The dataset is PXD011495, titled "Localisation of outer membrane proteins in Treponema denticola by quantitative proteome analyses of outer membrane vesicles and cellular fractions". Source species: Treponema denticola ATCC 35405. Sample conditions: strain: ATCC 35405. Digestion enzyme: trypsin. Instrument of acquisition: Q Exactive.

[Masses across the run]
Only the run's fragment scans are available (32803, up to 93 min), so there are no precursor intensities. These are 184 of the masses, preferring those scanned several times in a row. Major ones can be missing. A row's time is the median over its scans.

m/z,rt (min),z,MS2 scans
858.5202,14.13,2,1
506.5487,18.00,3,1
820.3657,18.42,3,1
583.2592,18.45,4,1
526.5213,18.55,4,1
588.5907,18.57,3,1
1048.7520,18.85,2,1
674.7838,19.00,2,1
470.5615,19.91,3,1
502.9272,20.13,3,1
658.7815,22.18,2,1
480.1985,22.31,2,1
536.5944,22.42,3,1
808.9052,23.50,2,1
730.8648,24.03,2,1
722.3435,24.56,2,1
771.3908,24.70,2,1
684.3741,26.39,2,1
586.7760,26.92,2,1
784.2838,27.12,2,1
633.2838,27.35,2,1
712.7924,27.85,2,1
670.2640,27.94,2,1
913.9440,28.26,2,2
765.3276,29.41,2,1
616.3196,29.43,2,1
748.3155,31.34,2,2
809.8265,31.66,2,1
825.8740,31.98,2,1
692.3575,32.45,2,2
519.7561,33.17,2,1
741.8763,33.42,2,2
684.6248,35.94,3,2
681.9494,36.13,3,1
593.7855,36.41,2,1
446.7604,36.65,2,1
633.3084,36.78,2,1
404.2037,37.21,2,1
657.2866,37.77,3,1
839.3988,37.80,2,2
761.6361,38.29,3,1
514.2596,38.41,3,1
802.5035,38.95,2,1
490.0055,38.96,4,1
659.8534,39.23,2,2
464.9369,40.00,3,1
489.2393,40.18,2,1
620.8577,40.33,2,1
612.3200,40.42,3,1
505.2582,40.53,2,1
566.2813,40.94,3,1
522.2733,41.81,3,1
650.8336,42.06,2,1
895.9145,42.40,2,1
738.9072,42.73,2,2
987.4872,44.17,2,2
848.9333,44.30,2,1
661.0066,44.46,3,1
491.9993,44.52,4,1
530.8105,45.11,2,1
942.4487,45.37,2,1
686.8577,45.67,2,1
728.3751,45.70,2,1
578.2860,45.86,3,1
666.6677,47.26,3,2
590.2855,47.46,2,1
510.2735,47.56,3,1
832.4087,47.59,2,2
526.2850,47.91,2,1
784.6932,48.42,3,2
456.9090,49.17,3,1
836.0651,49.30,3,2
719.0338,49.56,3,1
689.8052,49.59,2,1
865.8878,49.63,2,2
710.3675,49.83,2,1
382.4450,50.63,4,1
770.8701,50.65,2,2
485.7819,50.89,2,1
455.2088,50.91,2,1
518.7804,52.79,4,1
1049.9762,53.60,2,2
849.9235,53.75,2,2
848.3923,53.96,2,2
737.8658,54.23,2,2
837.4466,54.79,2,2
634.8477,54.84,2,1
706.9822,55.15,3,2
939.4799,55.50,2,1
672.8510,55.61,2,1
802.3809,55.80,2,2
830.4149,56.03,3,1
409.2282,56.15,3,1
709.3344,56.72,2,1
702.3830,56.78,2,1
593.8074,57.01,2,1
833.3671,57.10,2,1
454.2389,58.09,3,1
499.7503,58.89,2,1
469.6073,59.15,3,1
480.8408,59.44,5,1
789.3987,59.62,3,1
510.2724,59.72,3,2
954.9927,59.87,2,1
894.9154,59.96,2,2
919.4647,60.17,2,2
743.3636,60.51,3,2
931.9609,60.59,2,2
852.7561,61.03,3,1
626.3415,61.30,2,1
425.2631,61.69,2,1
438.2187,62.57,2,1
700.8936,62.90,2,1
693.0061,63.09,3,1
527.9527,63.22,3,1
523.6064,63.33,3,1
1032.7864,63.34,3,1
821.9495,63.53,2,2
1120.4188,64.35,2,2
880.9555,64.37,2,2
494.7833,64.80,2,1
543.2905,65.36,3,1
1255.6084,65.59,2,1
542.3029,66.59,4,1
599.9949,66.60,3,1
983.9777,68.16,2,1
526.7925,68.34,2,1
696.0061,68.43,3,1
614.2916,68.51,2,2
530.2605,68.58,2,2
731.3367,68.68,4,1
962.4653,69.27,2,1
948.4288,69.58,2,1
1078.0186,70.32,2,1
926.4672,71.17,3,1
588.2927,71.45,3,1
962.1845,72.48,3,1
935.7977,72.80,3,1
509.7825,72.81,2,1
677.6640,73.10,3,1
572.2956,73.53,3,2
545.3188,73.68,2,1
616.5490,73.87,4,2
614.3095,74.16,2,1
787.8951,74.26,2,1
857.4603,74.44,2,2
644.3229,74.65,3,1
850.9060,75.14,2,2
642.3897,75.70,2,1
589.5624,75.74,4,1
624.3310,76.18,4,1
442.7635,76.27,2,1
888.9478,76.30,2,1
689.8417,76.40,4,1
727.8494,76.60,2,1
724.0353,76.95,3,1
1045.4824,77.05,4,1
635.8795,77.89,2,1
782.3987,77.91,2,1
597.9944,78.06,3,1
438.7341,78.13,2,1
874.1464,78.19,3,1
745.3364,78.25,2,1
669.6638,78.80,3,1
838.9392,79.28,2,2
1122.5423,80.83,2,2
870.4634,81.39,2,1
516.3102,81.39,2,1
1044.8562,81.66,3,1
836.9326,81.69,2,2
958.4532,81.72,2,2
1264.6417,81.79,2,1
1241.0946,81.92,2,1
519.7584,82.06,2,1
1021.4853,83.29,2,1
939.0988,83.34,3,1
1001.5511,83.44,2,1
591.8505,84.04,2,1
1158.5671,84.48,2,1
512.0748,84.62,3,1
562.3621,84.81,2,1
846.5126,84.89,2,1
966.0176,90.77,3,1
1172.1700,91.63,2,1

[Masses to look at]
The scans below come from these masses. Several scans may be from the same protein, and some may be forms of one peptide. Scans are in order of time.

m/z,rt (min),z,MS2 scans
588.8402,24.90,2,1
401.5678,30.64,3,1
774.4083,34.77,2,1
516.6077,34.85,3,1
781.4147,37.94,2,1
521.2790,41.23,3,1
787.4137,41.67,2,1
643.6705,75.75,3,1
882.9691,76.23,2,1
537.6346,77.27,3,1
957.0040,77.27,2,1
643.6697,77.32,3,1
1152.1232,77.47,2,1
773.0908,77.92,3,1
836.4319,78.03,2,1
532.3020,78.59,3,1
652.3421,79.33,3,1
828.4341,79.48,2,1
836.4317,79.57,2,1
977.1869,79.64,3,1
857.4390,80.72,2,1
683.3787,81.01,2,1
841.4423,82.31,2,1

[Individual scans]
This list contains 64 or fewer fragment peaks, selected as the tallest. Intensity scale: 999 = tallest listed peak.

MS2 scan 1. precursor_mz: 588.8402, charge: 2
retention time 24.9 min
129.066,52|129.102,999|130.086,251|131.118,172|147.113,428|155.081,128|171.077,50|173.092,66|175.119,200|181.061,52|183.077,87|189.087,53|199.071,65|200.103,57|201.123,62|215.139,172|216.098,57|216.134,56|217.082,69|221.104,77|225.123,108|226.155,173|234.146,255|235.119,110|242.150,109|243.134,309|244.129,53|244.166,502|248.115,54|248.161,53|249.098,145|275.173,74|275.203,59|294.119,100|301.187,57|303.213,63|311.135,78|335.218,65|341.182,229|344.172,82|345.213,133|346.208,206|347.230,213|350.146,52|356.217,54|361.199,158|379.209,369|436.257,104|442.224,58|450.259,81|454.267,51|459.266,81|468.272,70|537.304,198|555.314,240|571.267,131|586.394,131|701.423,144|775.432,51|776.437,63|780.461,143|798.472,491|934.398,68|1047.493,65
Ions assigned: 147.113: y1+ | 244.166: y2+ | 345.213: y3+ | 586.394: y5+ | 701.423: y6+ | 798.472: y7+ | 468.272: y8++ | 242.150: b2+ | 379.209: b3+ | 129.102: y1-H2O+ | 130.086: y1-NH3+ | 226.155: y2-H2O+ | 780.461: y7-H2O+ | 459.266: y8-H2O++ | 225.123: b2-NH3+ | 361.199: b3-H2O+ | 341.182: int PDK | 350.146: int HPD | 454.267: int PDKL | 555.314: int PDKLT
Proposed sequence: IQHPDKLTPK
Reliability: high, 99%

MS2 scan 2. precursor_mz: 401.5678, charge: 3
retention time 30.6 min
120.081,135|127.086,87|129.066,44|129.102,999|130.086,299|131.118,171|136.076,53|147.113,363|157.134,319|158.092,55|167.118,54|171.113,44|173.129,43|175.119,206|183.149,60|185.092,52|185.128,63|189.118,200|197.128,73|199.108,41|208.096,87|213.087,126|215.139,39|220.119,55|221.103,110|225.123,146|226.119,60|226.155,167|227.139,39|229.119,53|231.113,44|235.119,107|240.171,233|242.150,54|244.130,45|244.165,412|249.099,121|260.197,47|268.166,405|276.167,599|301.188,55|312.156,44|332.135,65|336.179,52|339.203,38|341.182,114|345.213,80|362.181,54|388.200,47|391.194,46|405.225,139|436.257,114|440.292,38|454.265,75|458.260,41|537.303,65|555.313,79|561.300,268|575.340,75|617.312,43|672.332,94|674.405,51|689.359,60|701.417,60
Against scan 1, the neutral mass is about 26.02 Da heavier. The peaks in common include scan 1's y1+, y2+, y3+ and y6+. Shifted by that mass: that scan's b2+ to 268.166, b3+ to 405.225.
Ions assigned: 147.113: y1+ | 244.165: y2+ | 345.213: y3+ | 701.417: y6+ | 268.166: b2+ | 405.225: b3+ | 129.102: y1-H2O+ | 130.086: y1-NH3+ | 226.155: y2-H2O+ | 227.139: y2-NH3+ | 388.200: b3-NH3+ | 240.171: a2+ | 341.182: int PDK | 454.265: int PDKL | 458.260: int DKLT | 555.313: int PDKLT
Proposed sequence: (+26.02)-IQHPDKLTPK
Reliability: fairly high, 85%

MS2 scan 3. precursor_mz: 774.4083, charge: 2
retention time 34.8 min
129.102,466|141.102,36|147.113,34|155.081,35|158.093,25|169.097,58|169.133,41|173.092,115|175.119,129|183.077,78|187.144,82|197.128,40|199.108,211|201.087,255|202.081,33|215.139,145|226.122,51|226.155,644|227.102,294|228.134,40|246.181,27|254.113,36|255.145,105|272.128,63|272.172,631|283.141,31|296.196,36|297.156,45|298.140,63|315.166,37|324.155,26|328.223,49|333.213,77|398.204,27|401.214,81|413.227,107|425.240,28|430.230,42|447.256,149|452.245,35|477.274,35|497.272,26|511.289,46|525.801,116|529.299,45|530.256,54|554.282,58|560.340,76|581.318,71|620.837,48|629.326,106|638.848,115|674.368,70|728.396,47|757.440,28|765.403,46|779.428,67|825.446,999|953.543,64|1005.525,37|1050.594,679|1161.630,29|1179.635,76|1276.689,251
Ions assigned: 175.119: y1+ | 272.172: y2+ | 401.214: y3+ | 530.256: y4+ | 629.326: y5+ | 728.396: y6+ | 825.446: y7+ | 413.227: y7++ | 953.543: y8+ | 477.274: y8++ | 1050.594: y9+ | 525.801: y9++ | 1179.635: y10+ | 1276.689: y11+ | 638.848: y11++ | 674.368: y12++ | 201.087: b2+ | 158.093: y1-NH3+ | 255.145: y2-NH3+ | 1161.630: y10-H2O+ | 581.318: y10-H2O++ | 183.077: b2-H2O+ | 254.113: b3-H2O+ | 173.092: a2+ | 765.403: p-H2O++ | 141.102: int AP-CO | 169.097: int AP | 169.133: int PV-CO | 197.128: int PV | 199.108: int PE-CO | 226.155: int PK | 227.102: int PE | 296.196: int PVV | 298.140: int APE | 324.155: int PEP | 425.240: int PVVE | 554.282: int PVVEE
Proposed sequence: EAAPEPKPVVEEPR
Reliability: high, 99%

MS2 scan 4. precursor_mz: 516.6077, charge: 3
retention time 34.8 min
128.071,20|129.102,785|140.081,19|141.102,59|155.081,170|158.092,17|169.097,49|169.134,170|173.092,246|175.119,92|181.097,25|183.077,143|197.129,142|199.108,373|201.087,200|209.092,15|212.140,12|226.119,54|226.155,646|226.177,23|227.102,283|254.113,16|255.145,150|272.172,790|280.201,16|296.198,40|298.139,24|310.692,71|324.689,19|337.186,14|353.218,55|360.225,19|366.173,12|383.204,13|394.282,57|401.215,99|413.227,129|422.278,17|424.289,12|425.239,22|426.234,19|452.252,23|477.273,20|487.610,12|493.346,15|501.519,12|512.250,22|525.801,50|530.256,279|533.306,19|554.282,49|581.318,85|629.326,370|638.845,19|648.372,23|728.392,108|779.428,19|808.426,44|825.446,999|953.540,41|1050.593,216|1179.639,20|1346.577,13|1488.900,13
The same neutral mass as scan 3, at another charge and at about the same time. Recurring here: scan 3's y7+, y7++, y8+, y8++, y9+, y9++, y10+ and y11++.
Ions assigned: 175.119: y1+ | 272.172: y2+ | 401.215: y3+ | 530.256: y4+ | 629.326: y5+ | 728.392: y6+ | 825.446: y7+ | 413.227: y7++ | 953.540: y8+ | 477.273: y8++ | 1050.593: y9+ | 525.801: y9++ | 1179.639: y10+ | 638.845: y11++ | 426.234: y11+++ | 201.087: b2+ | 158.092: y1-NH3+ | 255.145: y2-NH3+ | 383.204: y3-H2O+ | 512.250: y4-H2O+ | 808.426: y7-NH3+ | 581.318: y10-H2O++ | 183.077: b2-H2O+ | 254.113: b3-H2O+ | 173.092: a2+ | 141.102: int AP-CO | 169.097: int AP | 169.134: int PV-CO | 197.129: int PV | 199.108: int PE-CO | 209.092: int PE-H2O | 226.155: int PK | 227.102: int PE | 296.198: int PVV | 298.139: int APE | 422.278: int PKPV | 424.289: int KPVV | 425.239: int PVVE | 452.252: int PEPK | 554.282: int PVVEE | 648.372: int PEPKPV
Proposed sequence: EAAPEPKPVVEEPR
Reliability: high, 99%

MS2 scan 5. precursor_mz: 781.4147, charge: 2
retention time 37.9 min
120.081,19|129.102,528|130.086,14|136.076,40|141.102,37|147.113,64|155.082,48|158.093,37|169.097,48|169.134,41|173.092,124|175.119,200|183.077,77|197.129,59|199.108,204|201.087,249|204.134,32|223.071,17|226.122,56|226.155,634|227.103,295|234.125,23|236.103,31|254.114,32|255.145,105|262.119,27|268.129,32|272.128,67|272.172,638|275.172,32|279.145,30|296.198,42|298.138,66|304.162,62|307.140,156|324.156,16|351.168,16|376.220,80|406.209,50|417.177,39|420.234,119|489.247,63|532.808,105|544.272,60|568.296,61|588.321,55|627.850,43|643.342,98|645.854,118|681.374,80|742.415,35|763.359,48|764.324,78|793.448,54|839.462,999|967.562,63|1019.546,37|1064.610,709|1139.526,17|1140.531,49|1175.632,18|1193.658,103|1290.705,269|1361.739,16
Ions assigned: 175.119: y1+ | 272.172: y2+ | 544.272: y4+ | 643.342: y5+ | 742.415: y6+ | 839.462: y7+ | 420.234: y7++ | 967.562: y8+ | 1064.610: y9+ | 532.808: y9++ | 1193.658: y10+ | 1290.705: y11+ | 645.854: y11++ | 1361.739: y12+ | 681.374: y12++ | 201.087: b2+ | 272.128: b3+ | 158.093: y1-NH3+ | 255.145: y2-NH3+ | 1175.632: y10-H2O+ | 588.321: y10-H2O++ | 183.077: b2-H2O+ | 254.114: b3-H2O+ | 351.168: b4-H2O+ | 173.092: a2+ | 141.102: int AP-CO | 169.097: int AP | 169.134: int PV-CO | 197.129: int PV | 199.108: int PE-CO | 226.155: int PK | 227.103: int PE | 296.198: int PVV | 298.138: int APE | 324.156: int PEP | 568.296: int PVVE(+14.02)E
Proposed sequence: EAAPEPKPVVE(+14.02)EPR
Reliability: low, 45%
Competing matches: EAAPEPKPVVEE(+14.02)PR, low, 45%
The peaks do not settle the modification site.

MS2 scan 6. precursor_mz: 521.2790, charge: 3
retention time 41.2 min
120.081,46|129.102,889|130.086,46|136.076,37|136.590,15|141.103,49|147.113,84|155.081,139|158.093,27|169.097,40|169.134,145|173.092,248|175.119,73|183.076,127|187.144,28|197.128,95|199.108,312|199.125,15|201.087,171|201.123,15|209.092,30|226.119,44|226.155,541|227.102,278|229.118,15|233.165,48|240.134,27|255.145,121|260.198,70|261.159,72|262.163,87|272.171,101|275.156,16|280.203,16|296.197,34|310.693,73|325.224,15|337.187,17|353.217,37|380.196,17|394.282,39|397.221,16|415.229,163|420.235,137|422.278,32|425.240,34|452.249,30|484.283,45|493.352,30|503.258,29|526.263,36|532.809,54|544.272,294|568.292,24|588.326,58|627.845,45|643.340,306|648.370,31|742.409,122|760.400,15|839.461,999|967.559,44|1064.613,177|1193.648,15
Against scan 3, this peptide measures about 14.01 Da heavier. Shared peaks include scan 3's b2+, y1+ and y2+. Moved by the same mass: scan 3's y3+ to 415.229, y4+ to 544.272, y5+ to 643.340, y6+ to 742.409, y7+ to 839.461.
Ions assigned: 175.119: y1+ | 272.171: y2+ | 136.590: y2++ | 415.229: y3+ | 544.272: y4+ | 643.340: y5+ | 742.409: y6+ | 839.461: y7+ | 420.235: y7++ | 967.559: y8+ | 484.283: y8++ | 1064.613: y9+ | 532.809: y9++ | 1193.648: y10+ | 201.087: b2+ | 158.093: y1-NH3+ | 255.145: y2-NH3+ | 397.221: y3-H2O+ | 526.263: y4-H2O+ | 588.326: y10-H2O++ | 183.076: b2-H2O+ | 173.092: a2+ | 141.103: int AP-CO | 169.097: int AP | 169.134: int PV-CO | 197.128: int PV | 199.108: int PE-CO | 201.123: int VE-CO | 209.092: int PE-H2O | 226.155: int PK | 227.102: int PE | 229.118: int VE | 240.134: int AAP | 296.197: int PVV | 325.224: int KPV | 422.278: int PKPV | 425.240: int PVVE | 452.249: int PEPK | 648.370: int PEPKPV
Proposed sequence: EAAPEPKPVVEE(+14.02)PR
Reliability: fairly high, 90%

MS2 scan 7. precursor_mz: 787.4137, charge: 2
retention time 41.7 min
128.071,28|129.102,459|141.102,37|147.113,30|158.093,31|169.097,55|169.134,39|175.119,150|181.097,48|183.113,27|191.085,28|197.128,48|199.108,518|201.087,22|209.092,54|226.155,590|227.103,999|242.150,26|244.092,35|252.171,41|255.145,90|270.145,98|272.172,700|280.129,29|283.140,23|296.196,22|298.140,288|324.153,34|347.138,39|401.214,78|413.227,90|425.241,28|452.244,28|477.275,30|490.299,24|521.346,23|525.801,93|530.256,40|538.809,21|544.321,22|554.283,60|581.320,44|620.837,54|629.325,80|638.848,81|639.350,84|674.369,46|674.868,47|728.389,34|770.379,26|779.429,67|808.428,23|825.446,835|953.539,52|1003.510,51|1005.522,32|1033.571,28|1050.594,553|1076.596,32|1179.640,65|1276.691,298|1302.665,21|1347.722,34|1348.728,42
Relative to scan 3, the neutral mass is about 26.01 Da heavier. The peaks in common include scan 3's y8+, y8++, y9+, y9++, y10+, y11+, y11++ and y12++. Shifted by that mass: that scan's b2+ to 227.103.
Ions assigned: 175.119: y1+ | 272.172: y2+ | 401.214: y3+ | 530.256: y4+ | 629.325: y5+ | 728.389: y6+ | 825.446: y7+ | 413.227: y7++ | 953.539: y8+ | 477.275: y8++ | 1050.594: y9+ | 525.801: y9++ | 1179.640: y10+ | 1276.691: y11+ | 638.848: y11++ | 1347.722: y12+ | 674.369: y12++ | 227.103: b2+ | 298.140: b3+ | 1302.665: b12+ | 158.093: y1-NH3+ | 255.145: y2-NH3+ | 1033.571: y9-NH3+ | 581.320: y10-H2O++ | 209.092: b2-H2O+ | 280.129: b3-H2O+ | 128.071: a1+ | 199.108: a2+ | 270.145: a3+ | 141.102: int AP-CO | 169.097: int AP | 169.134: int PV-CO | 197.128: int PV | 226.155: int PK | 296.196: int PVV | 324.153: int PEP | 425.241: int PVVE | 521.346: int PKPVV | 554.283: int PVVEE | 639.350: y11++ iso1 | 674.868: y12++ iso1 | 1348.728: y12+ iso1
Proposed sequence: (+26.02)-EAAPEPKPVVEEPR
Reliability: medium, 75%

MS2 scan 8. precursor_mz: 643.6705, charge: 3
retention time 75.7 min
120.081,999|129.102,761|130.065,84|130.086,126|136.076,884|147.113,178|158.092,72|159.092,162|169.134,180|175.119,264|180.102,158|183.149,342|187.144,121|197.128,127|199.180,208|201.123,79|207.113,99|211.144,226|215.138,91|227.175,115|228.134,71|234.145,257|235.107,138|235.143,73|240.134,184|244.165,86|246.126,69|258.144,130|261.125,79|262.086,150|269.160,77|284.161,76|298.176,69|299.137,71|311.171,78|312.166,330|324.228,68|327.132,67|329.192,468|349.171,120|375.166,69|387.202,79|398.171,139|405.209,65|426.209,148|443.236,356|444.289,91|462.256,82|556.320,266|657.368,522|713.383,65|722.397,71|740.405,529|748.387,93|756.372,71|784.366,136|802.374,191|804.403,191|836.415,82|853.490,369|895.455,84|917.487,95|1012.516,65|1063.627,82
Ions assigned: 175.119: y1+ | 329.192: y3+ | 443.236: y4+ | 556.320: y5+ | 657.368: y6+ | 804.403: y7+ | 917.487: y8+ | 258.144: b2+ | 802.374: b6+ | 1012.516: b8+ | 158.092: y1-NH3+ | 312.166: y3-NH3+ | 426.209: y4-NH3+ | 740.405: y7-CH4SO+ | 853.490: y8-CH4SO+ | 1063.627: y10-CH4SO+ | 240.134: b2-H2O+ | 311.171: b3-H2O+ | 784.366: b6-H2O+ | 183.149: int PI-CO | 187.144: int TL-CO | 197.128: int TL-H2O | 199.180: int II-CO | 207.113: int AY-CO | 211.144: int PI | 215.138: int TL | 227.175: int II | 228.134: int LN | 235.107: int AY | 261.125: int IM(+15.99) | 299.137: int YY-CO | 324.228: int PII | 327.132: int YY | 398.171: int AYY | 120.081: imm. F | 136.076: imm. Y
Proposed sequence: EKAYYFPIIM(+15.99)TLNPGR
Reliability: high, 99%

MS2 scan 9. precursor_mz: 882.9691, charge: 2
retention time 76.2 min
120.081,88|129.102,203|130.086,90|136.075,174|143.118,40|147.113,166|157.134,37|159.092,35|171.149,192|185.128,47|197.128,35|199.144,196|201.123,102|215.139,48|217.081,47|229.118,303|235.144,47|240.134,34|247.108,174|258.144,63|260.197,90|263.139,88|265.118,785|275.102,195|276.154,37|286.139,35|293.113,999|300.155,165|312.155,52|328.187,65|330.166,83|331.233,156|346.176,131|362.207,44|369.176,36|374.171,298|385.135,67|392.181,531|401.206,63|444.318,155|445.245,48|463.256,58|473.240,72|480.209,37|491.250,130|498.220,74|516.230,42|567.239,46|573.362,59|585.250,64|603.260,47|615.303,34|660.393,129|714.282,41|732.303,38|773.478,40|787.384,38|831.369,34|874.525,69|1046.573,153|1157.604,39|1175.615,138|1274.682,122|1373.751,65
Ions assigned: 147.113: y1+ | 260.197: y2+ | 331.233: y3+ | 444.318: y4+ | 573.362: y5+ | 660.393: y6+ | 773.478: y7+ | 874.525: y8+ | 1046.573: y10+ | 1175.615: y11+ | 1274.682: y12+ | 1373.751: y13+ | 293.113: b2+ | 392.181: b3+ | 491.250: b4+ | 129.102: y1-H2O+ | 130.086: y1-NH3+ | 1157.604: y11-H2O+ | 275.102: b2-H2O+ | 374.171: b3-H2O+ | 473.240: b4-H2O+ | 265.118: a2+ | 463.256: a4+ | 157.134: int IA-CO | 171.149: int VV-CO | 185.128: int IA | 197.128: int TL-H2O | 199.144: int VV | 201.123: int LS | 215.139: int TL | 217.081: int DT | 229.118: int VE | 235.144: int YV-CO | 263.139: int YV | 286.139: int VEG | 312.155: int DTL-H2O | 328.187: int VVE | 330.166: int DTL | 362.207: int YVV | 401.206: int SEIA | 136.075: imm. Y
Proposed sequence: EYVVVEGDTLSEIALK
Reliability: high, 99%

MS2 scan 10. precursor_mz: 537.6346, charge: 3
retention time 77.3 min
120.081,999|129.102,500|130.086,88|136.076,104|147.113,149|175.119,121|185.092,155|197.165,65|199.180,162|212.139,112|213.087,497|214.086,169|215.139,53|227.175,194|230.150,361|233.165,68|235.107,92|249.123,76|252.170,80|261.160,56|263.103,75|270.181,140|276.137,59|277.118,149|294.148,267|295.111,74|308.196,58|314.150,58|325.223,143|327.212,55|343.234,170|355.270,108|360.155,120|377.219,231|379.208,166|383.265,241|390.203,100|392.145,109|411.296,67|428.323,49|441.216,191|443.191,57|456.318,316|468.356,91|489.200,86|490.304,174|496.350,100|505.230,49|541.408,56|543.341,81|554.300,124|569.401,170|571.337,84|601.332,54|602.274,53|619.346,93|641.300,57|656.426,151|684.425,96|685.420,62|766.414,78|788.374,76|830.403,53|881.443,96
Ions assigned: 147.113: y1+ | 294.148: y2+ | 441.216: y3+ | 554.300: y4+ | 830.403: y6+ | 230.150: b2+ | 343.234: b3+ | 456.318: b4+ | 569.401: b5+ | 129.102: y1-H2O+ | 130.086: y1-NH3+ | 276.137: y2-H2O+ | 277.118: y2-NH3+ | 377.219: y3-CH4SO+ | 490.304: y4-CH4SO+ | 619.346: y5-CH4SO+ | 766.414: y6-CH4SO+ | 881.443: y7-CH4SO+ | 212.139: b2-H2O+ | 325.223: b3-H2O+ | 428.323: a4+ | 541.408: a5+ | 355.270: int KLL | 360.155: int PDF | 390.203: int FEL | 392.145: int DFE | 468.356: int KLLI | 489.200: int PDFE | 505.230: int DFEL | 120.081: imm. F
Proposed sequence: TKLLIPDFELFM(+15.99)K
Reliability: high, 99%

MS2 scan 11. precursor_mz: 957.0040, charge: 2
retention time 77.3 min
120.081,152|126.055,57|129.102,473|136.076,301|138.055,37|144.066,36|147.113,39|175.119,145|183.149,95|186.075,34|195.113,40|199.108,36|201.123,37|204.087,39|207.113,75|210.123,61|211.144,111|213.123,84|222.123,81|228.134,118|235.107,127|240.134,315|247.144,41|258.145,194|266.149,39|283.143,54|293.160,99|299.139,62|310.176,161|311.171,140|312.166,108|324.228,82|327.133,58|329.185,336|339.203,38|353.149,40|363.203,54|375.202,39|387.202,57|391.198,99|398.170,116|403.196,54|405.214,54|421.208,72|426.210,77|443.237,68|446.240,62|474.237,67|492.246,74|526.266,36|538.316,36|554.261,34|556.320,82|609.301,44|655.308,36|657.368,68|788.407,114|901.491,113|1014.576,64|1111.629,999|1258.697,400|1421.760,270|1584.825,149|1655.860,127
Against scan 8, the neutral mass is about 16.00 Da lighter. Recurring here: scan 8's b2+, y1+, y4+, y5+ and y6+. Moved by the same mass: scan 8's y7+ to 788.407, y8+ to 901.491.
Ions assigned: 175.119: y1+ | 443.237: y4+ | 556.320: y5+ | 657.368: y6+ | 788.407: y7+ | 901.491: y8+ | 1014.576: y9+ | 1111.629: y10+ | 1258.697: y11+ | 1421.760: y12+ | 1655.860: y14+ | 258.145: b2+ | 329.185: b3+ | 492.246: b4+ | 655.308: b5+ | 1584.825: b13+ | 312.166: y3-NH3+ | 426.210: y4-NH3+ | 240.134: b2-H2O+ | 311.171: b3-H2O+ | 474.237: b4-H2O+ | 183.149: int PI-CO | 207.113: int AY-CO | 211.144: int PI | 228.134: int LN | 235.107: int AY | 299.139: int YY-CO | 324.228: int PII | 327.133: int YY | 363.203: int KAY | 398.170: int AYY | 526.266: int KAYY | 120.081: imm. F | 136.076: imm. Y
Proposed sequence: EKAYYFPIIMTLNPGR
Reliability: high, 99%

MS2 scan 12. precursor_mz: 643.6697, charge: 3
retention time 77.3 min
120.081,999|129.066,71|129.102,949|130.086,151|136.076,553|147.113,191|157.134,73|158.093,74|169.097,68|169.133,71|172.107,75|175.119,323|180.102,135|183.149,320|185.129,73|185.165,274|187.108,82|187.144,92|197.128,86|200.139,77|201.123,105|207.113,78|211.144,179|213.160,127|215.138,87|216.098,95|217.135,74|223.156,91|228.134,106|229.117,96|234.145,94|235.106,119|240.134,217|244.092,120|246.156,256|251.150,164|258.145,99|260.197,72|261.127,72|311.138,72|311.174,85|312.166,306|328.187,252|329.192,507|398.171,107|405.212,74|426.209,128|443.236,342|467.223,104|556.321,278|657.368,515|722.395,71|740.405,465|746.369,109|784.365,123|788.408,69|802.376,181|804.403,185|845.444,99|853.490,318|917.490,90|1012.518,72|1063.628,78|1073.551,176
Same precursor as scan 8, but 2 min later. Shared peaks include that scan's b8+, y1+, y3+, y4+, y5+, y6+, y7+ and y8+.
Ions assigned: 175.119: y1+ | 329.192: y3+ | 443.236: y4+ | 556.321: y5+ | 657.368: y6+ | 804.403: y7+ | 917.490: y8+ | 258.145: b2+ | 802.376: b6+ | 1012.518: b8+ | 158.093: y1-NH3+ | 312.166: y3-NH3+ | 426.209: y4-NH3+ | 740.405: y7-CH4SO+ | 853.490: y8-CH4SO+ | 1063.628: y10-CH4SO+ | 240.134: b2-H2O+ | 311.174: b3-H2O+ | 784.365: b6-H2O+ | 183.149: int PI-CO | 187.144: int TL-CO | 197.128: int TL-H2O | 200.139: int KA | 207.113: int AY-CO | 211.144: int PI | 215.138: int TL | 228.134: int LN | 235.106: int AY | 261.127: int IM(+15.99) | 311.138: int YF | 398.171: int AYY | 120.081: imm. F | 136.076: imm. Y
Proposed sequence: EKAYYFPIIM(+15.99)TLNPGR
Reliability: high, 99%

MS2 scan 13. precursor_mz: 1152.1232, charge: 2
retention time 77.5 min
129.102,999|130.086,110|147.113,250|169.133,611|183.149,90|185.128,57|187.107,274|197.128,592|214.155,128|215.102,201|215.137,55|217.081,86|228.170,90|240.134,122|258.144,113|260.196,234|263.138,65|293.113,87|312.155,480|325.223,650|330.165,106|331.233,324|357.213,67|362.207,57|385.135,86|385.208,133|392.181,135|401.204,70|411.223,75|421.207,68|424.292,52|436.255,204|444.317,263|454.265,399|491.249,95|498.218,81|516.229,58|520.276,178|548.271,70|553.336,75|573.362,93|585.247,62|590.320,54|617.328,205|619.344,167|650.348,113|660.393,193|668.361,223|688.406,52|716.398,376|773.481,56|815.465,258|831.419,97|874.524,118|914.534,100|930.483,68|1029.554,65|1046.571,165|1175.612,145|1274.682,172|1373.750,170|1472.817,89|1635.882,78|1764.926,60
Against scan 9, this peptide measures about 538.31 Da heavier. The peaks in common include scan 9's y5+, y6+, y7+, y8+, y10+, y11+, y12+ and y13+. Shifted by that mass: scan 9's b2+ to 831.419 (b7+ here), b3+ to 930.483 (b8+ here), b4+ to 1029.554 (b9+ here).
Ions assigned: 147.113: y1+ | 260.196: y2+ | 331.233: y3+ | 444.317: y4+ | 573.362: y5+ | 660.393: y6+ | 773.481: y7+ | 874.524: y8+ | 1046.571: y10+ | 1175.612: y11+ | 1274.682: y12+ | 1373.750: y13+ | 1472.817: y14+ | 1635.882: y15+ | 1764.926: y16+ | 215.102: b2+ | 312.155: b3+ | 411.223: b4+ | 668.361: b6+ | 831.419: b7+ | 930.483: b8+ | 1029.554: b9+ | 129.102: y1-H2O+ | 130.086: y1-NH3+ | 650.348: b6-H2O+ | 187.107: a2+ | 325.223: int PVK | 330.165: int DTL | 357.213: int VKE | 362.207: int YVV | 385.208: int VVEG | 392.181: int EYV | 401.204: int SEIA | 421.207: int KEY | 424.292: int VPVK | 454.265: int PVKE | 491.249: int EYVV | 520.276: int VKEY | 617.328: int PVKEY | 716.398: int PVKEYV
Proposed sequence: DVPVKEYVVVEGDTLSEIALK
Reliability: high, 99%

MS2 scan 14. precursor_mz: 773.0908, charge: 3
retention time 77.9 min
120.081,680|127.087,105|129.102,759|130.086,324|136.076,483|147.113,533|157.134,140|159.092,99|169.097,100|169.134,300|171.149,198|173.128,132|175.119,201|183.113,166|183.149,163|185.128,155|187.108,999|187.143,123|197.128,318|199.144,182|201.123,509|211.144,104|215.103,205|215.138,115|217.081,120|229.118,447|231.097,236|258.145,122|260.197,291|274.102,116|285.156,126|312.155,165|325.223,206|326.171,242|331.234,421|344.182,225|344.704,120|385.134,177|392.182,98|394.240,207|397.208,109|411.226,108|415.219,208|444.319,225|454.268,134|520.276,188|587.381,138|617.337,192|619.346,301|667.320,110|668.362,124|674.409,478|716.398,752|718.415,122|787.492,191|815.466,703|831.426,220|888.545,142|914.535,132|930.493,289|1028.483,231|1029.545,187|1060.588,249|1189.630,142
Relative to scan 13, the neutral mass is about 14.02 Da heavier. Recurring here: that scan's b4+, b6+, b7+, b8+, y1+, y2+, y3+ and y4+. Shifted by that mass: that scan's y5+ to 587.381, y6+ to 674.409, y7+ to 787.492, y8+ to 888.545, y10+ to 1060.588.
Ions assigned: 147.113: y1+ | 260.197: y2+ | 331.234: y3+ | 444.319: y4+ | 587.381: y5+ | 674.409: y6+ | 787.492: y7+ | 888.545: y8+ | 1060.588: y10+ | 1189.630: y11+ | 215.103: b2+ | 312.155: b3+ | 411.226: b4+ | 668.362: b6+ | 831.426: b7+ | 930.493: b8+ | 129.102: y1-H2O+ | 130.086: y1-NH3+ | 326.171: b6-NH3++ | 187.108: a2+ | 274.102: int GDT | 325.223: int PVK | 344.182: int LSE(+14.02) | 392.182: int EYV | 415.219: int SE(+14.02)IA | 454.268: int PVKE | 520.276: int VKEY | 716.398: int PVKEYV | 136.076: imm. Y
Proposed sequence: DVPVKEYVVVEGDTLSE(+14.02)IALK
Reliability: fairly high, 90%

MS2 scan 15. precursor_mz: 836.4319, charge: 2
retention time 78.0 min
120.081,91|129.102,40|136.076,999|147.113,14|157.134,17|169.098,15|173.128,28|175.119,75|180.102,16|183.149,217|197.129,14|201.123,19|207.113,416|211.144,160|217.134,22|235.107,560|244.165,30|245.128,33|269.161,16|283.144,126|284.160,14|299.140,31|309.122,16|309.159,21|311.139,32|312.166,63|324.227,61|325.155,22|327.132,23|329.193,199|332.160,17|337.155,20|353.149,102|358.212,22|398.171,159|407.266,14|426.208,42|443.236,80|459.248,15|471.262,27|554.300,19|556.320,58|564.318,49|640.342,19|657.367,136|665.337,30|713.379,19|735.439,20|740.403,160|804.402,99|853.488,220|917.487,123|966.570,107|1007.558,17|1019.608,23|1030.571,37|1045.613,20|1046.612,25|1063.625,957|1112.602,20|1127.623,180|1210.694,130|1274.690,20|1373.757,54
Relative to scan 12, the neutral mass is about 257.14 Da lighter. The peaks in common include scan 12's y1+, y3+, y4+, y5+, y6+, y7+ and y8+.
Ions assigned: 175.119: y1+ | 329.193: y3+ | 443.236: y4+ | 556.320: y5+ | 657.367: y6+ | 804.402: y7+ | 917.487: y8+ | 459.248: y8++ | 1030.571: y9+ | 1127.623: y10+ | 564.318: y10++ | 1274.690: y11+ | 235.107: b2+ | 398.171: b3+ | 312.166: y3-NH3+ | 426.208: y4-NH3+ | 640.342: y6-NH3+ | 740.403: y7-CH4SO+ | 853.488: y8-CH4SO+ | 966.570: y9-CH4SO+ | 1063.625: y10-CH4SO+ | 1210.694: y11-CH4SO+ | 1373.757: y12-CH4SO+ | 207.113: a2+ | 183.149: int PI-CO | 211.144: int PI | 217.134: int FP-CO | 245.128: int FP | 283.144: int YF-CO | 299.140: int YY-CO | 311.139: int YF | 324.227: int PII | 327.132: int YY | 358.212: int FPI | 471.262: int PIIM(+15.99) | 120.081: imm. F | 136.076: imm. Y
Proposed sequence: AYYFPIIM(+15.99)TLNPGR
Reliability: high, 99%

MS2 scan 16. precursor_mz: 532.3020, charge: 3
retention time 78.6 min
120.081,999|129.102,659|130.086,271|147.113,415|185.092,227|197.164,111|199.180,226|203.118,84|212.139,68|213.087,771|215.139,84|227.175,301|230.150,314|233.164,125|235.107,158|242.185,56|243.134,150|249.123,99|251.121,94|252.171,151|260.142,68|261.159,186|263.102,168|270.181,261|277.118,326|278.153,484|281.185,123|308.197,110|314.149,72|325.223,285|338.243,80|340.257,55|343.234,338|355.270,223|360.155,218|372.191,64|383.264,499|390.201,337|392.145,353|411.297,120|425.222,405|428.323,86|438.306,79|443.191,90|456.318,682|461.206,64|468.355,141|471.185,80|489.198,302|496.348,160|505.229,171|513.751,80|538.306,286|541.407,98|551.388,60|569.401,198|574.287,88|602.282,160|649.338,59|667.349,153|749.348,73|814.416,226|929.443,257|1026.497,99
Compared with scan 10, this peptide measures about 16.00 Da lighter. Recurring here: that scan's b2+, b3+, b4+, b5+ and y1+. Shifted by that mass: scan 10's y2+ to 278.153, y3+ to 425.222, y4+ to 538.306, y6+ to 814.416.
Ions assigned: 147.113: y1+ | 278.153: y2+ | 425.222: y3+ | 538.306: y4+ | 667.349: y5+ | 814.416: y6+ | 929.443: y7+ | 1026.497: y8+ | 513.751: y8++ | 230.150: b2+ | 343.234: b3+ | 456.318: b4+ | 569.401: b5+ | 129.102: y1-H2O+ | 130.086: y1-NH3+ | 260.142: y2-H2O+ | 649.338: y5-H2O+ | 212.139: b2-H2O+ | 325.223: b3-H2O+ | 438.306: b4-H2O+ | 551.388: b5-H2O+ | 428.323: a4+ | 541.407: a5+ | 185.092: int PD-CO | 199.180: int LL-CO | 213.087: int PD | 215.139: int EL-CO | 227.175: int LL | 233.164: int LF-CO | 235.107: int DF-CO | 242.185: int KL | 243.134: int EL | 249.123: int FE-CO | 261.159: int LF | 263.102: int DF | 277.118: int FE | 340.257: int LLI | 355.270: int KLL | 360.155: int PDF | 372.191: int FEL-H2O | 390.201: int FEL | 392.145: int DFE | 468.355: int KLLI | 489.198: int PDFE | 505.229: int DFEL | 602.282: int PDFEL | 749.348: int PDFELF | 120.081: imm. F
Proposed sequence: TKLLIPDFELFMK
Reliability: high, 99%

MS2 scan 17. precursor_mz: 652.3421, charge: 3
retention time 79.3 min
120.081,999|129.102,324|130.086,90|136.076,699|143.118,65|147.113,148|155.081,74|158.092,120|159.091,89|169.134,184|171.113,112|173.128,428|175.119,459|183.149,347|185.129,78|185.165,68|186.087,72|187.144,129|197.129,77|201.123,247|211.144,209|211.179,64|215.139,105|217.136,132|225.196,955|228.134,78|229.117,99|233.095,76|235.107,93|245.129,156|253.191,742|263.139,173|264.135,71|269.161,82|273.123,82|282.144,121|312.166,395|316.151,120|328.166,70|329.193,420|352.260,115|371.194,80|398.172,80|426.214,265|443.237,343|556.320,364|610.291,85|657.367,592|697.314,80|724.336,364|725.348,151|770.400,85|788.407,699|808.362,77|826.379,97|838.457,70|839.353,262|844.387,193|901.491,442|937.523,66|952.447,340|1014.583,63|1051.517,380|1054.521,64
Against scan 11, this peptide measures about 42.01 Da heavier. The peaks in common include that scan's y1+, y4+, y5+, y6+, y7+, y8+ and y9+. Shifted by that mass: that scan's b3+ to 371.194, b5+ to 697.314.
Ions assigned: 175.119: y1+ | 329.193: y3+ | 443.237: y4+ | 556.320: y5+ | 657.367: y6+ | 788.407: y7+ | 901.491: y8+ | 1014.583: y9+ | 371.194: b3+ | 697.314: b5+ | 844.387: b6+ | 1054.521: b8+ | 158.092: y1-NH3+ | 312.166: y3-NH3+ | 426.214: y4-NH3+ | 770.400: y7-H2O+ | 282.144: b2-H2O+ | 826.379: b6-H2O+ | 155.081: int PG | 183.149: int PI-CO | 187.144: int TL-CO | 197.129: int TL-H2O | 211.144: int PI | 215.139: int TL | 228.134: int LN | 233.095: int MT | 235.107: int AY | 245.129: int FP | 398.172: int AYY | 120.081: imm. F | 136.076: imm. Y
Proposed sequence: (+42.01)-EKAYYFPIIMTLNPGR
Reliability: fairly high, 85%

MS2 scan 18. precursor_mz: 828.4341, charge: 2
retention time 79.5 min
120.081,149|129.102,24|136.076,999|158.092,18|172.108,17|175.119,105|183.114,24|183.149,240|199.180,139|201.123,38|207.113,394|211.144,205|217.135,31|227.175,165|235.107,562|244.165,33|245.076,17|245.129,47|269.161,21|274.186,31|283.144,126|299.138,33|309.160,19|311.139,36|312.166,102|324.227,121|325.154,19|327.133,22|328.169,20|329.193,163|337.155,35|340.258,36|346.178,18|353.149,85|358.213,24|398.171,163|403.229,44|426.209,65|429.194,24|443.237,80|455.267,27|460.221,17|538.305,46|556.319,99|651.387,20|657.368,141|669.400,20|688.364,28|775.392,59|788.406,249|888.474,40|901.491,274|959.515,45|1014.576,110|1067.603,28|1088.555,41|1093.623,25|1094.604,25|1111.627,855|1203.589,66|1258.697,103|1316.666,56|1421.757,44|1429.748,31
Compared with scan 15, the neutral mass is about 16.00 Da lighter. Recurring here: that scan's b2+, b3+, y1+, y3+, y4+, y5+ and y6+. Moved by the same mass: that scan's y7+ to 788.406, y8+ to 901.491, y9+ to 1014.576, y10+ to 1111.627, y11+ to 1258.697.
Ions assigned: 175.119: y1+ | 329.193: y3+ | 443.237: y4+ | 556.319: y5+ | 657.368: y6+ | 788.406: y7+ | 901.491: y8+ | 1014.576: y9+ | 1111.627: y10+ | 1258.697: y11+ | 1421.757: y12+ | 235.107: b2+ | 398.171: b3+ | 158.092: y1-NH3+ | 312.166: y3-NH3+ | 426.209: y4-NH3+ | 1093.623: y10-H2O+ | 1094.604: y10-NH3+ | 207.113: a2+ | 183.149: int PI-CO | 211.144: int PI | 217.135: int FP-CO | 245.129: int FP | 283.144: int YF-CO | 299.138: int YY-CO | 311.139: int YF | 324.227: int PII | 327.133: int YY | 328.169: int IMT-H2O | 346.178: int IMT | 358.213: int FPI | 455.267: int PIIM | 460.221: int MTLN | 669.400: int PIIMTL | 120.081: imm. F | 136.076: imm. Y
Proposed sequence: AYYFPIIMTLNPGR
Reliability: high, 99%
Probably co-isolated: IIILDEALSGLDEVR, 2+, precursor 828.47. Ions: 227.175: b2+ | 274.186: y2+ | 340.258: b3+ | 403.229: y3+ | 688.364: y6+ | 775.392: y7+ | 888.474: y8+ | 959.515: y9+ | 1088.555: y10+ | 1203.589: y11+ | 1316.666: y12+ | 1429.748: y13+

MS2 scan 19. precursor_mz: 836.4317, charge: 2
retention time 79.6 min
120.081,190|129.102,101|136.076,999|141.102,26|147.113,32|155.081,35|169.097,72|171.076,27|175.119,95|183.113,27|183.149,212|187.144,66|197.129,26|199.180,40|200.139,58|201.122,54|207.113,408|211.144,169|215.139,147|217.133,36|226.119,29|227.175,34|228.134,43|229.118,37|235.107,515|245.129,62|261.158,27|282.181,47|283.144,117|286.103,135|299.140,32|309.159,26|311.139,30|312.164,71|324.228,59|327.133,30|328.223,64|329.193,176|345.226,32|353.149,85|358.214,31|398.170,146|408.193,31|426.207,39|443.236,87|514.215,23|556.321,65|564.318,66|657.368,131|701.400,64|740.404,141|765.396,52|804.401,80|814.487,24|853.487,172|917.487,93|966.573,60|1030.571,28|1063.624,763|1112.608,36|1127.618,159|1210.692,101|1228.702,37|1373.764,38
Same precursor as scan 15, but 2 min later. The peaks in common include scan 15's y4+, y5+, y6+, y7+, y8+, y9+, y10+ and y10++.
Ions assigned: 175.119: y1+ | 329.193: y3+ | 443.236: y4+ | 556.321: y5+ | 657.368: y6+ | 804.401: y7+ | 917.487: y8+ | 1030.571: y9+ | 1127.618: y10+ | 564.318: y10++ | 235.107: b2+ | 398.170: b3+ | 312.164: y3-NH3+ | 426.207: y4-NH3+ | 740.404: y7-CH4SO+ | 853.487: y8-CH4SO+ | 966.573: y9-CH4SO+ | 1063.624: y10-CH4SO+ | 1210.692: y11-CH4SO+ | 1373.764: y12-CH4SO+ | 207.113: a2+ | 155.081: int PG | 183.149: int PI-CO | 187.144: int TL-CO | 197.129: int TL-H2O | 199.180: int II-CO | 200.139: int LN-CO | 211.144: int PI | 215.139: int TL | 217.133: int FP-CO | 227.175: int II | 228.134: int LN | 245.129: int FP | 283.144: int YF-CO | 299.140: int YY-CO | 311.139: int YF | 324.228: int PII | 327.133: int YY | 358.214: int FPI | 408.193: int YFP | 120.081: imm. F | 136.076: imm. Y
Proposed sequence: AYYFPIIM(+15.99)TLNPGR
Reliability: high, 99%

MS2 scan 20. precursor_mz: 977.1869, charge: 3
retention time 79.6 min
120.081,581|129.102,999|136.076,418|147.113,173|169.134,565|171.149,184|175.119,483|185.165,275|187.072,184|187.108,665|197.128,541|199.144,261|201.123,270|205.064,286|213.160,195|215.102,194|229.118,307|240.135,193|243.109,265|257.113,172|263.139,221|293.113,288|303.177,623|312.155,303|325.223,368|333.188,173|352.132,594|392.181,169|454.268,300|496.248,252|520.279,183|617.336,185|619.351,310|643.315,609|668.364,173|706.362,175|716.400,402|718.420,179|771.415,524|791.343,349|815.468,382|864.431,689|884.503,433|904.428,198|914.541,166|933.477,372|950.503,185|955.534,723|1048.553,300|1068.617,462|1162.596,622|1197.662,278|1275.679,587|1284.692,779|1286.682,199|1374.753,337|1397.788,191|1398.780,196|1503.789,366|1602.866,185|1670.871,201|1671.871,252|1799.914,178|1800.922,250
Ions assigned: 175.119: y1+ | 333.188: y3+ | 496.248: y4+ | 643.315: y5+ | 771.415: y6+ | 884.503: y7+ | 955.534: y8+ | 1068.617: y9+ | 1197.662: y10+ | 1284.692: y11+ | 1397.788: y12+ | 1670.871: y15+ | 1799.914: y16+ | 215.102: b2+ | 312.155: b3+ | 668.364: b6+ | 706.362: b13-H2O++ | 187.108: a2+ | 325.223: int PVK | 392.181: int EYV | 454.268: int PVKE | 520.279: int VKEY | 716.400: int PVKEYV | 120.081: imm. F | 136.076: imm. Y | 1398.780: y12+ iso1 | 1671.871: y15+ iso1 | 1800.922: y16+ iso1
Proposed sequence: DVPVKEYVVVEGDTLSEIALKFYGTR at M+2
Reliability: high, 99%

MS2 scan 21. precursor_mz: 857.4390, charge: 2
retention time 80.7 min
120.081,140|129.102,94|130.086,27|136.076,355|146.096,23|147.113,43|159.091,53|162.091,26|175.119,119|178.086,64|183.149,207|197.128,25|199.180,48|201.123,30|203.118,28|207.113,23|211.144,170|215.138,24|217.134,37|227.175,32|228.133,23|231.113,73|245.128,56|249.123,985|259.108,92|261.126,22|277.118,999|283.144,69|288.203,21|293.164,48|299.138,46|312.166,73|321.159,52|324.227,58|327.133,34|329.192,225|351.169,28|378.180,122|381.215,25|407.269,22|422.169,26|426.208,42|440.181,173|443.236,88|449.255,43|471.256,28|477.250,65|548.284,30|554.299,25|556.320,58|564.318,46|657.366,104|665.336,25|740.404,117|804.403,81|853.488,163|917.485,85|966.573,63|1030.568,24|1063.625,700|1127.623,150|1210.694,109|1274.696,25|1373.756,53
Against scan 15, the neutral mass is about 42.01 Da heavier. Shared peaks include that scan's y5+, y6+, y7+, y8+, y9+, y10+, y10++ and y11+. Moved by the same mass: that scan's b2+ to 277.118, b3+ to 440.181.
Ions assigned: 175.119: y1+ | 329.192: y3+ | 443.236: y4+ | 556.320: y5+ | 657.366: y6+ | 804.403: y7+ | 917.485: y8+ | 1030.568: y9+ | 1127.623: y10+ | 564.318: y10++ | 1274.696: y11+ | 277.118: b2+ | 440.181: b3+ | 312.166: y3-NH3+ | 426.208: y4-NH3+ | 740.404: y7-CH4SO+ | 853.488: y8-CH4SO+ | 966.573: y9-CH4SO+ | 1063.625: y10-CH4SO+ | 1210.694: y11-CH4SO+ | 1373.756: y12-CH4SO+ | 259.108: b2-H2O+ | 422.169: b3-H2O+ | 249.123: a2+ | 183.149: int PI-CO | 197.128: int TL-H2O | 199.180: int II-CO | 211.144: int PI | 215.138: int TL | 217.134: int FP-CO | 227.175: int II | 228.133: int LN | 245.128: int FP | 261.126: int IM(+15.99) | 299.138: int YY-CO | 324.227: int PII | 327.133: int YY | 120.081: imm. F | 136.076: imm. Y
Proposed sequence: (+42.01)-AYYFPIIM(+15.99)TLNPGR
Reliability: medium, 80%

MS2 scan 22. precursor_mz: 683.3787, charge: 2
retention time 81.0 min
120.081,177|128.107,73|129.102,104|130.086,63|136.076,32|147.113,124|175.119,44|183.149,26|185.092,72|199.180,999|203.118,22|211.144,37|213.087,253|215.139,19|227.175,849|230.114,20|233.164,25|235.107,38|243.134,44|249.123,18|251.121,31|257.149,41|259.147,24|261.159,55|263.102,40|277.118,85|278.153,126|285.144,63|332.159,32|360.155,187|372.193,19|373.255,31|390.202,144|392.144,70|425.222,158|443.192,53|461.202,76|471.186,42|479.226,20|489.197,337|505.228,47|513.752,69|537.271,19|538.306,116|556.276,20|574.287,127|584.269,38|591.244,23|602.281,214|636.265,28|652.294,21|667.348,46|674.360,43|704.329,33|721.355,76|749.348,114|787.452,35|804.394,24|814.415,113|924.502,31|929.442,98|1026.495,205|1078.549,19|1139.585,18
Against scan 16, the neutral mass is about 229.14 Da lighter. Shared peaks include that scan's y2+, y3+, y4+, y5+, y6+, y7+, y8+ and y8++. Moved by the same mass: that scan's b4+ to 227.175 (b2+ here).
Ions assigned: 147.113: y1+ | 278.153: y2+ | 425.222: y3+ | 538.306: y4+ | 667.348: y5+ | 814.415: y6+ | 929.442: y7+ | 1026.495: y8+ | 513.752: y8++ | 1139.585: y9+ | 227.175: b2+ | 129.102: y1-H2O+ | 130.086: y1-NH3+ | 199.180: a2+ | 183.149: int IP-CO | 185.092: int PD-CO | 211.144: int IP | 213.087: int PD | 215.139: int EL-CO | 233.164: int LF-CO | 235.107: int DF-CO | 243.134: int EL | 249.123: int FE-CO | 261.159: int LF | 263.102: int DF | 277.118: int FE | 360.155: int PDF | 372.193: int FEL-H2O | 390.202: int FEL | 392.144: int DFE | 489.197: int PDFE | 505.228: int DFEL | 537.271: int FELF | 602.281: int PDFEL | 749.348: int PDFELF | 120.081: imm. F
Proposed sequence: LLIPDFELFMK
Reliability: high, 99%

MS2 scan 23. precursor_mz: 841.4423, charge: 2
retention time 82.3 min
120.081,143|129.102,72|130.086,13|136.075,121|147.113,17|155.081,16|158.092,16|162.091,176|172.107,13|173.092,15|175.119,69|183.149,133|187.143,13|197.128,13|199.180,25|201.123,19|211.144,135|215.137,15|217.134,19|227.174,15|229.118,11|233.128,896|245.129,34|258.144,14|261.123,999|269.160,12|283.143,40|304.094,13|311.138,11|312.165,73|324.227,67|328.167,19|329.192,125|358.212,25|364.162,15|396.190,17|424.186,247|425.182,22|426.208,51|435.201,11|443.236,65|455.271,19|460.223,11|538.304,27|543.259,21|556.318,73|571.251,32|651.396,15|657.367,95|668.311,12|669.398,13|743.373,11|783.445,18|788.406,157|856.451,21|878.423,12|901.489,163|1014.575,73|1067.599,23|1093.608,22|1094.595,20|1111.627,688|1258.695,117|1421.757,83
Relative to scan 18, this peptide measures about 26.02 Da heavier. Recurring here: that scan's y5+, y6+, y7+, y8+, y9+, y10+, y11+ and y12+. Shifted by that mass: that scan's b2+ to 261.123, b3+ to 424.186.
Ions assigned: 175.119: y1+ | 329.192: y3+ | 443.236: y4+ | 556.318: y5+ | 657.367: y6+ | 788.406: y7+ | 901.489: y8+ | 1014.575: y9+ | 1111.627: y10+ | 1258.695: y11+ | 1421.757: y12+ | 261.123: b2+ | 424.186: b3+ | 571.251: b4+ | 668.311: b5+ | 158.092: y1-NH3+ | 312.165: y3-NH3+ | 426.208: y4-NH3+ | 1093.608: y10-H2O+ | 1094.595: y10-NH3+ | 233.128: a2+ | 396.190: a3+ | 543.259: a4+ | 155.081: int PG | 183.149: int PI-CO | 187.143: int TL-CO | 197.128: int TL-H2O | 199.180: int II-CO | 211.144: int PI | 215.137: int TL | 217.134: int FP-CO | 227.174: int II | 245.129: int FP | 283.143: int YF-CO | 311.138: int YF | 324.227: int PII | 358.212: int FPI | 455.271: int PIIM | 460.223: int MTLN | 669.398: int PIIMTL | 120.081: imm. F | 136.075: imm. Y
Proposed sequence: (+26.02)-AYYFPIIMTLNPGR
Reliability: fairly high, 85%

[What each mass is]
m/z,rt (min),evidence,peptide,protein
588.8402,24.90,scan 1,IQHPDKLTPK,LysM domain protein (Q73RR7)
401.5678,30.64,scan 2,(+26.02)-IQHPDKLTPK,LysM domain protein (Q73RR7)
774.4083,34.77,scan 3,EAAPEPKPVVEEPR,LysM domain protein (Q73RR7)
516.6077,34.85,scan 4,EAAPEPKPVVEEPR,LysM domain protein (Q73RR7)
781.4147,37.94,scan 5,EAAPEPKPVVE(+14.02)EPR (site uncertain),LysM domain protein (Q73RR7)
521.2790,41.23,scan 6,EAAPEPKPVVEE(+14.02)PR,LysM domain protein (Q73RR7)
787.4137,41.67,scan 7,(+26.02)-EAAPEPKPVVEEPR (uncertain),"LysM domain protein (Q73RR7), if the peptide is right"
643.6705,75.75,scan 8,EKAYYFPIIM(+15.99)TLNPGR,LysM domain protein (Q73RR7)
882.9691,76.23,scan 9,EYVVVEGDTLSEIALK,LysM domain protein (Q73RR7)
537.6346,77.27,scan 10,TKLLIPDFELFM(+15.99)K,LysM domain protein (Q73RR7)
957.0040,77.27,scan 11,EKAYYFPIIMTLNPGR,LysM domain protein (Q73RR7)
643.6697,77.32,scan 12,EKAYYFPIIM(+15.99)TLNPGR,LysM domain protein (Q73RR7)
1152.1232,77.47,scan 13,DVPVKEYVVVEGDTLSEIALK,LysM domain protein (Q73RR7)
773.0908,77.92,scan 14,DVPVKEYVVVEGDTLSE(+14.02)IALK,LysM domain protein (Q73RR7)
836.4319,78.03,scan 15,AYYFPIIM(+15.99)TLNPGR,LysM domain protein (Q73RR7)
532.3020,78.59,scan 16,TKLLIPDFELFMK,LysM domain protein (Q73RR7)
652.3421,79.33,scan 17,(+42.01)-EKAYYFPIIMTLNPGR,LysM domain protein (Q73RR7)
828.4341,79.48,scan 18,AYYFPIIMTLNPGR,LysM domain protein (Q73RR7)
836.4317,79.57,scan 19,AYYFPIIM(+15.99)TLNPGR,LysM domain protein (Q73RR7)
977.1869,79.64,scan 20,DVPVKEYVVVEGDTLSEIALKFYGTR at M+2,LysM domain protein (Q73RR7)
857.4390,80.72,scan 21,(+42.01)-AYYFPIIM(+15.99)TLNPGR (uncertain),"LysM domain protein (Q73RR7), if the peptide is right"
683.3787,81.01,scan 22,LLIPDFELFMK,LysM domain protein (Q73RR7)
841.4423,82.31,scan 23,(+26.02)-AYYFPIIMTLNPGR,LysM domain protein (Q73RR7)

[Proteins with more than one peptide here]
- Scans 1, 2, 3, 4, 5, 6, 8, 9, 10, 11, 12, 13, 14, 15, 16, 17, 18, 19, 20, 22 and 23: 9 peptides of LysM domain protein (TDE_0018, Q73RR7). These scans cover residues 50-128 of its 166 residues. Scans 7 and 21 may belong here too.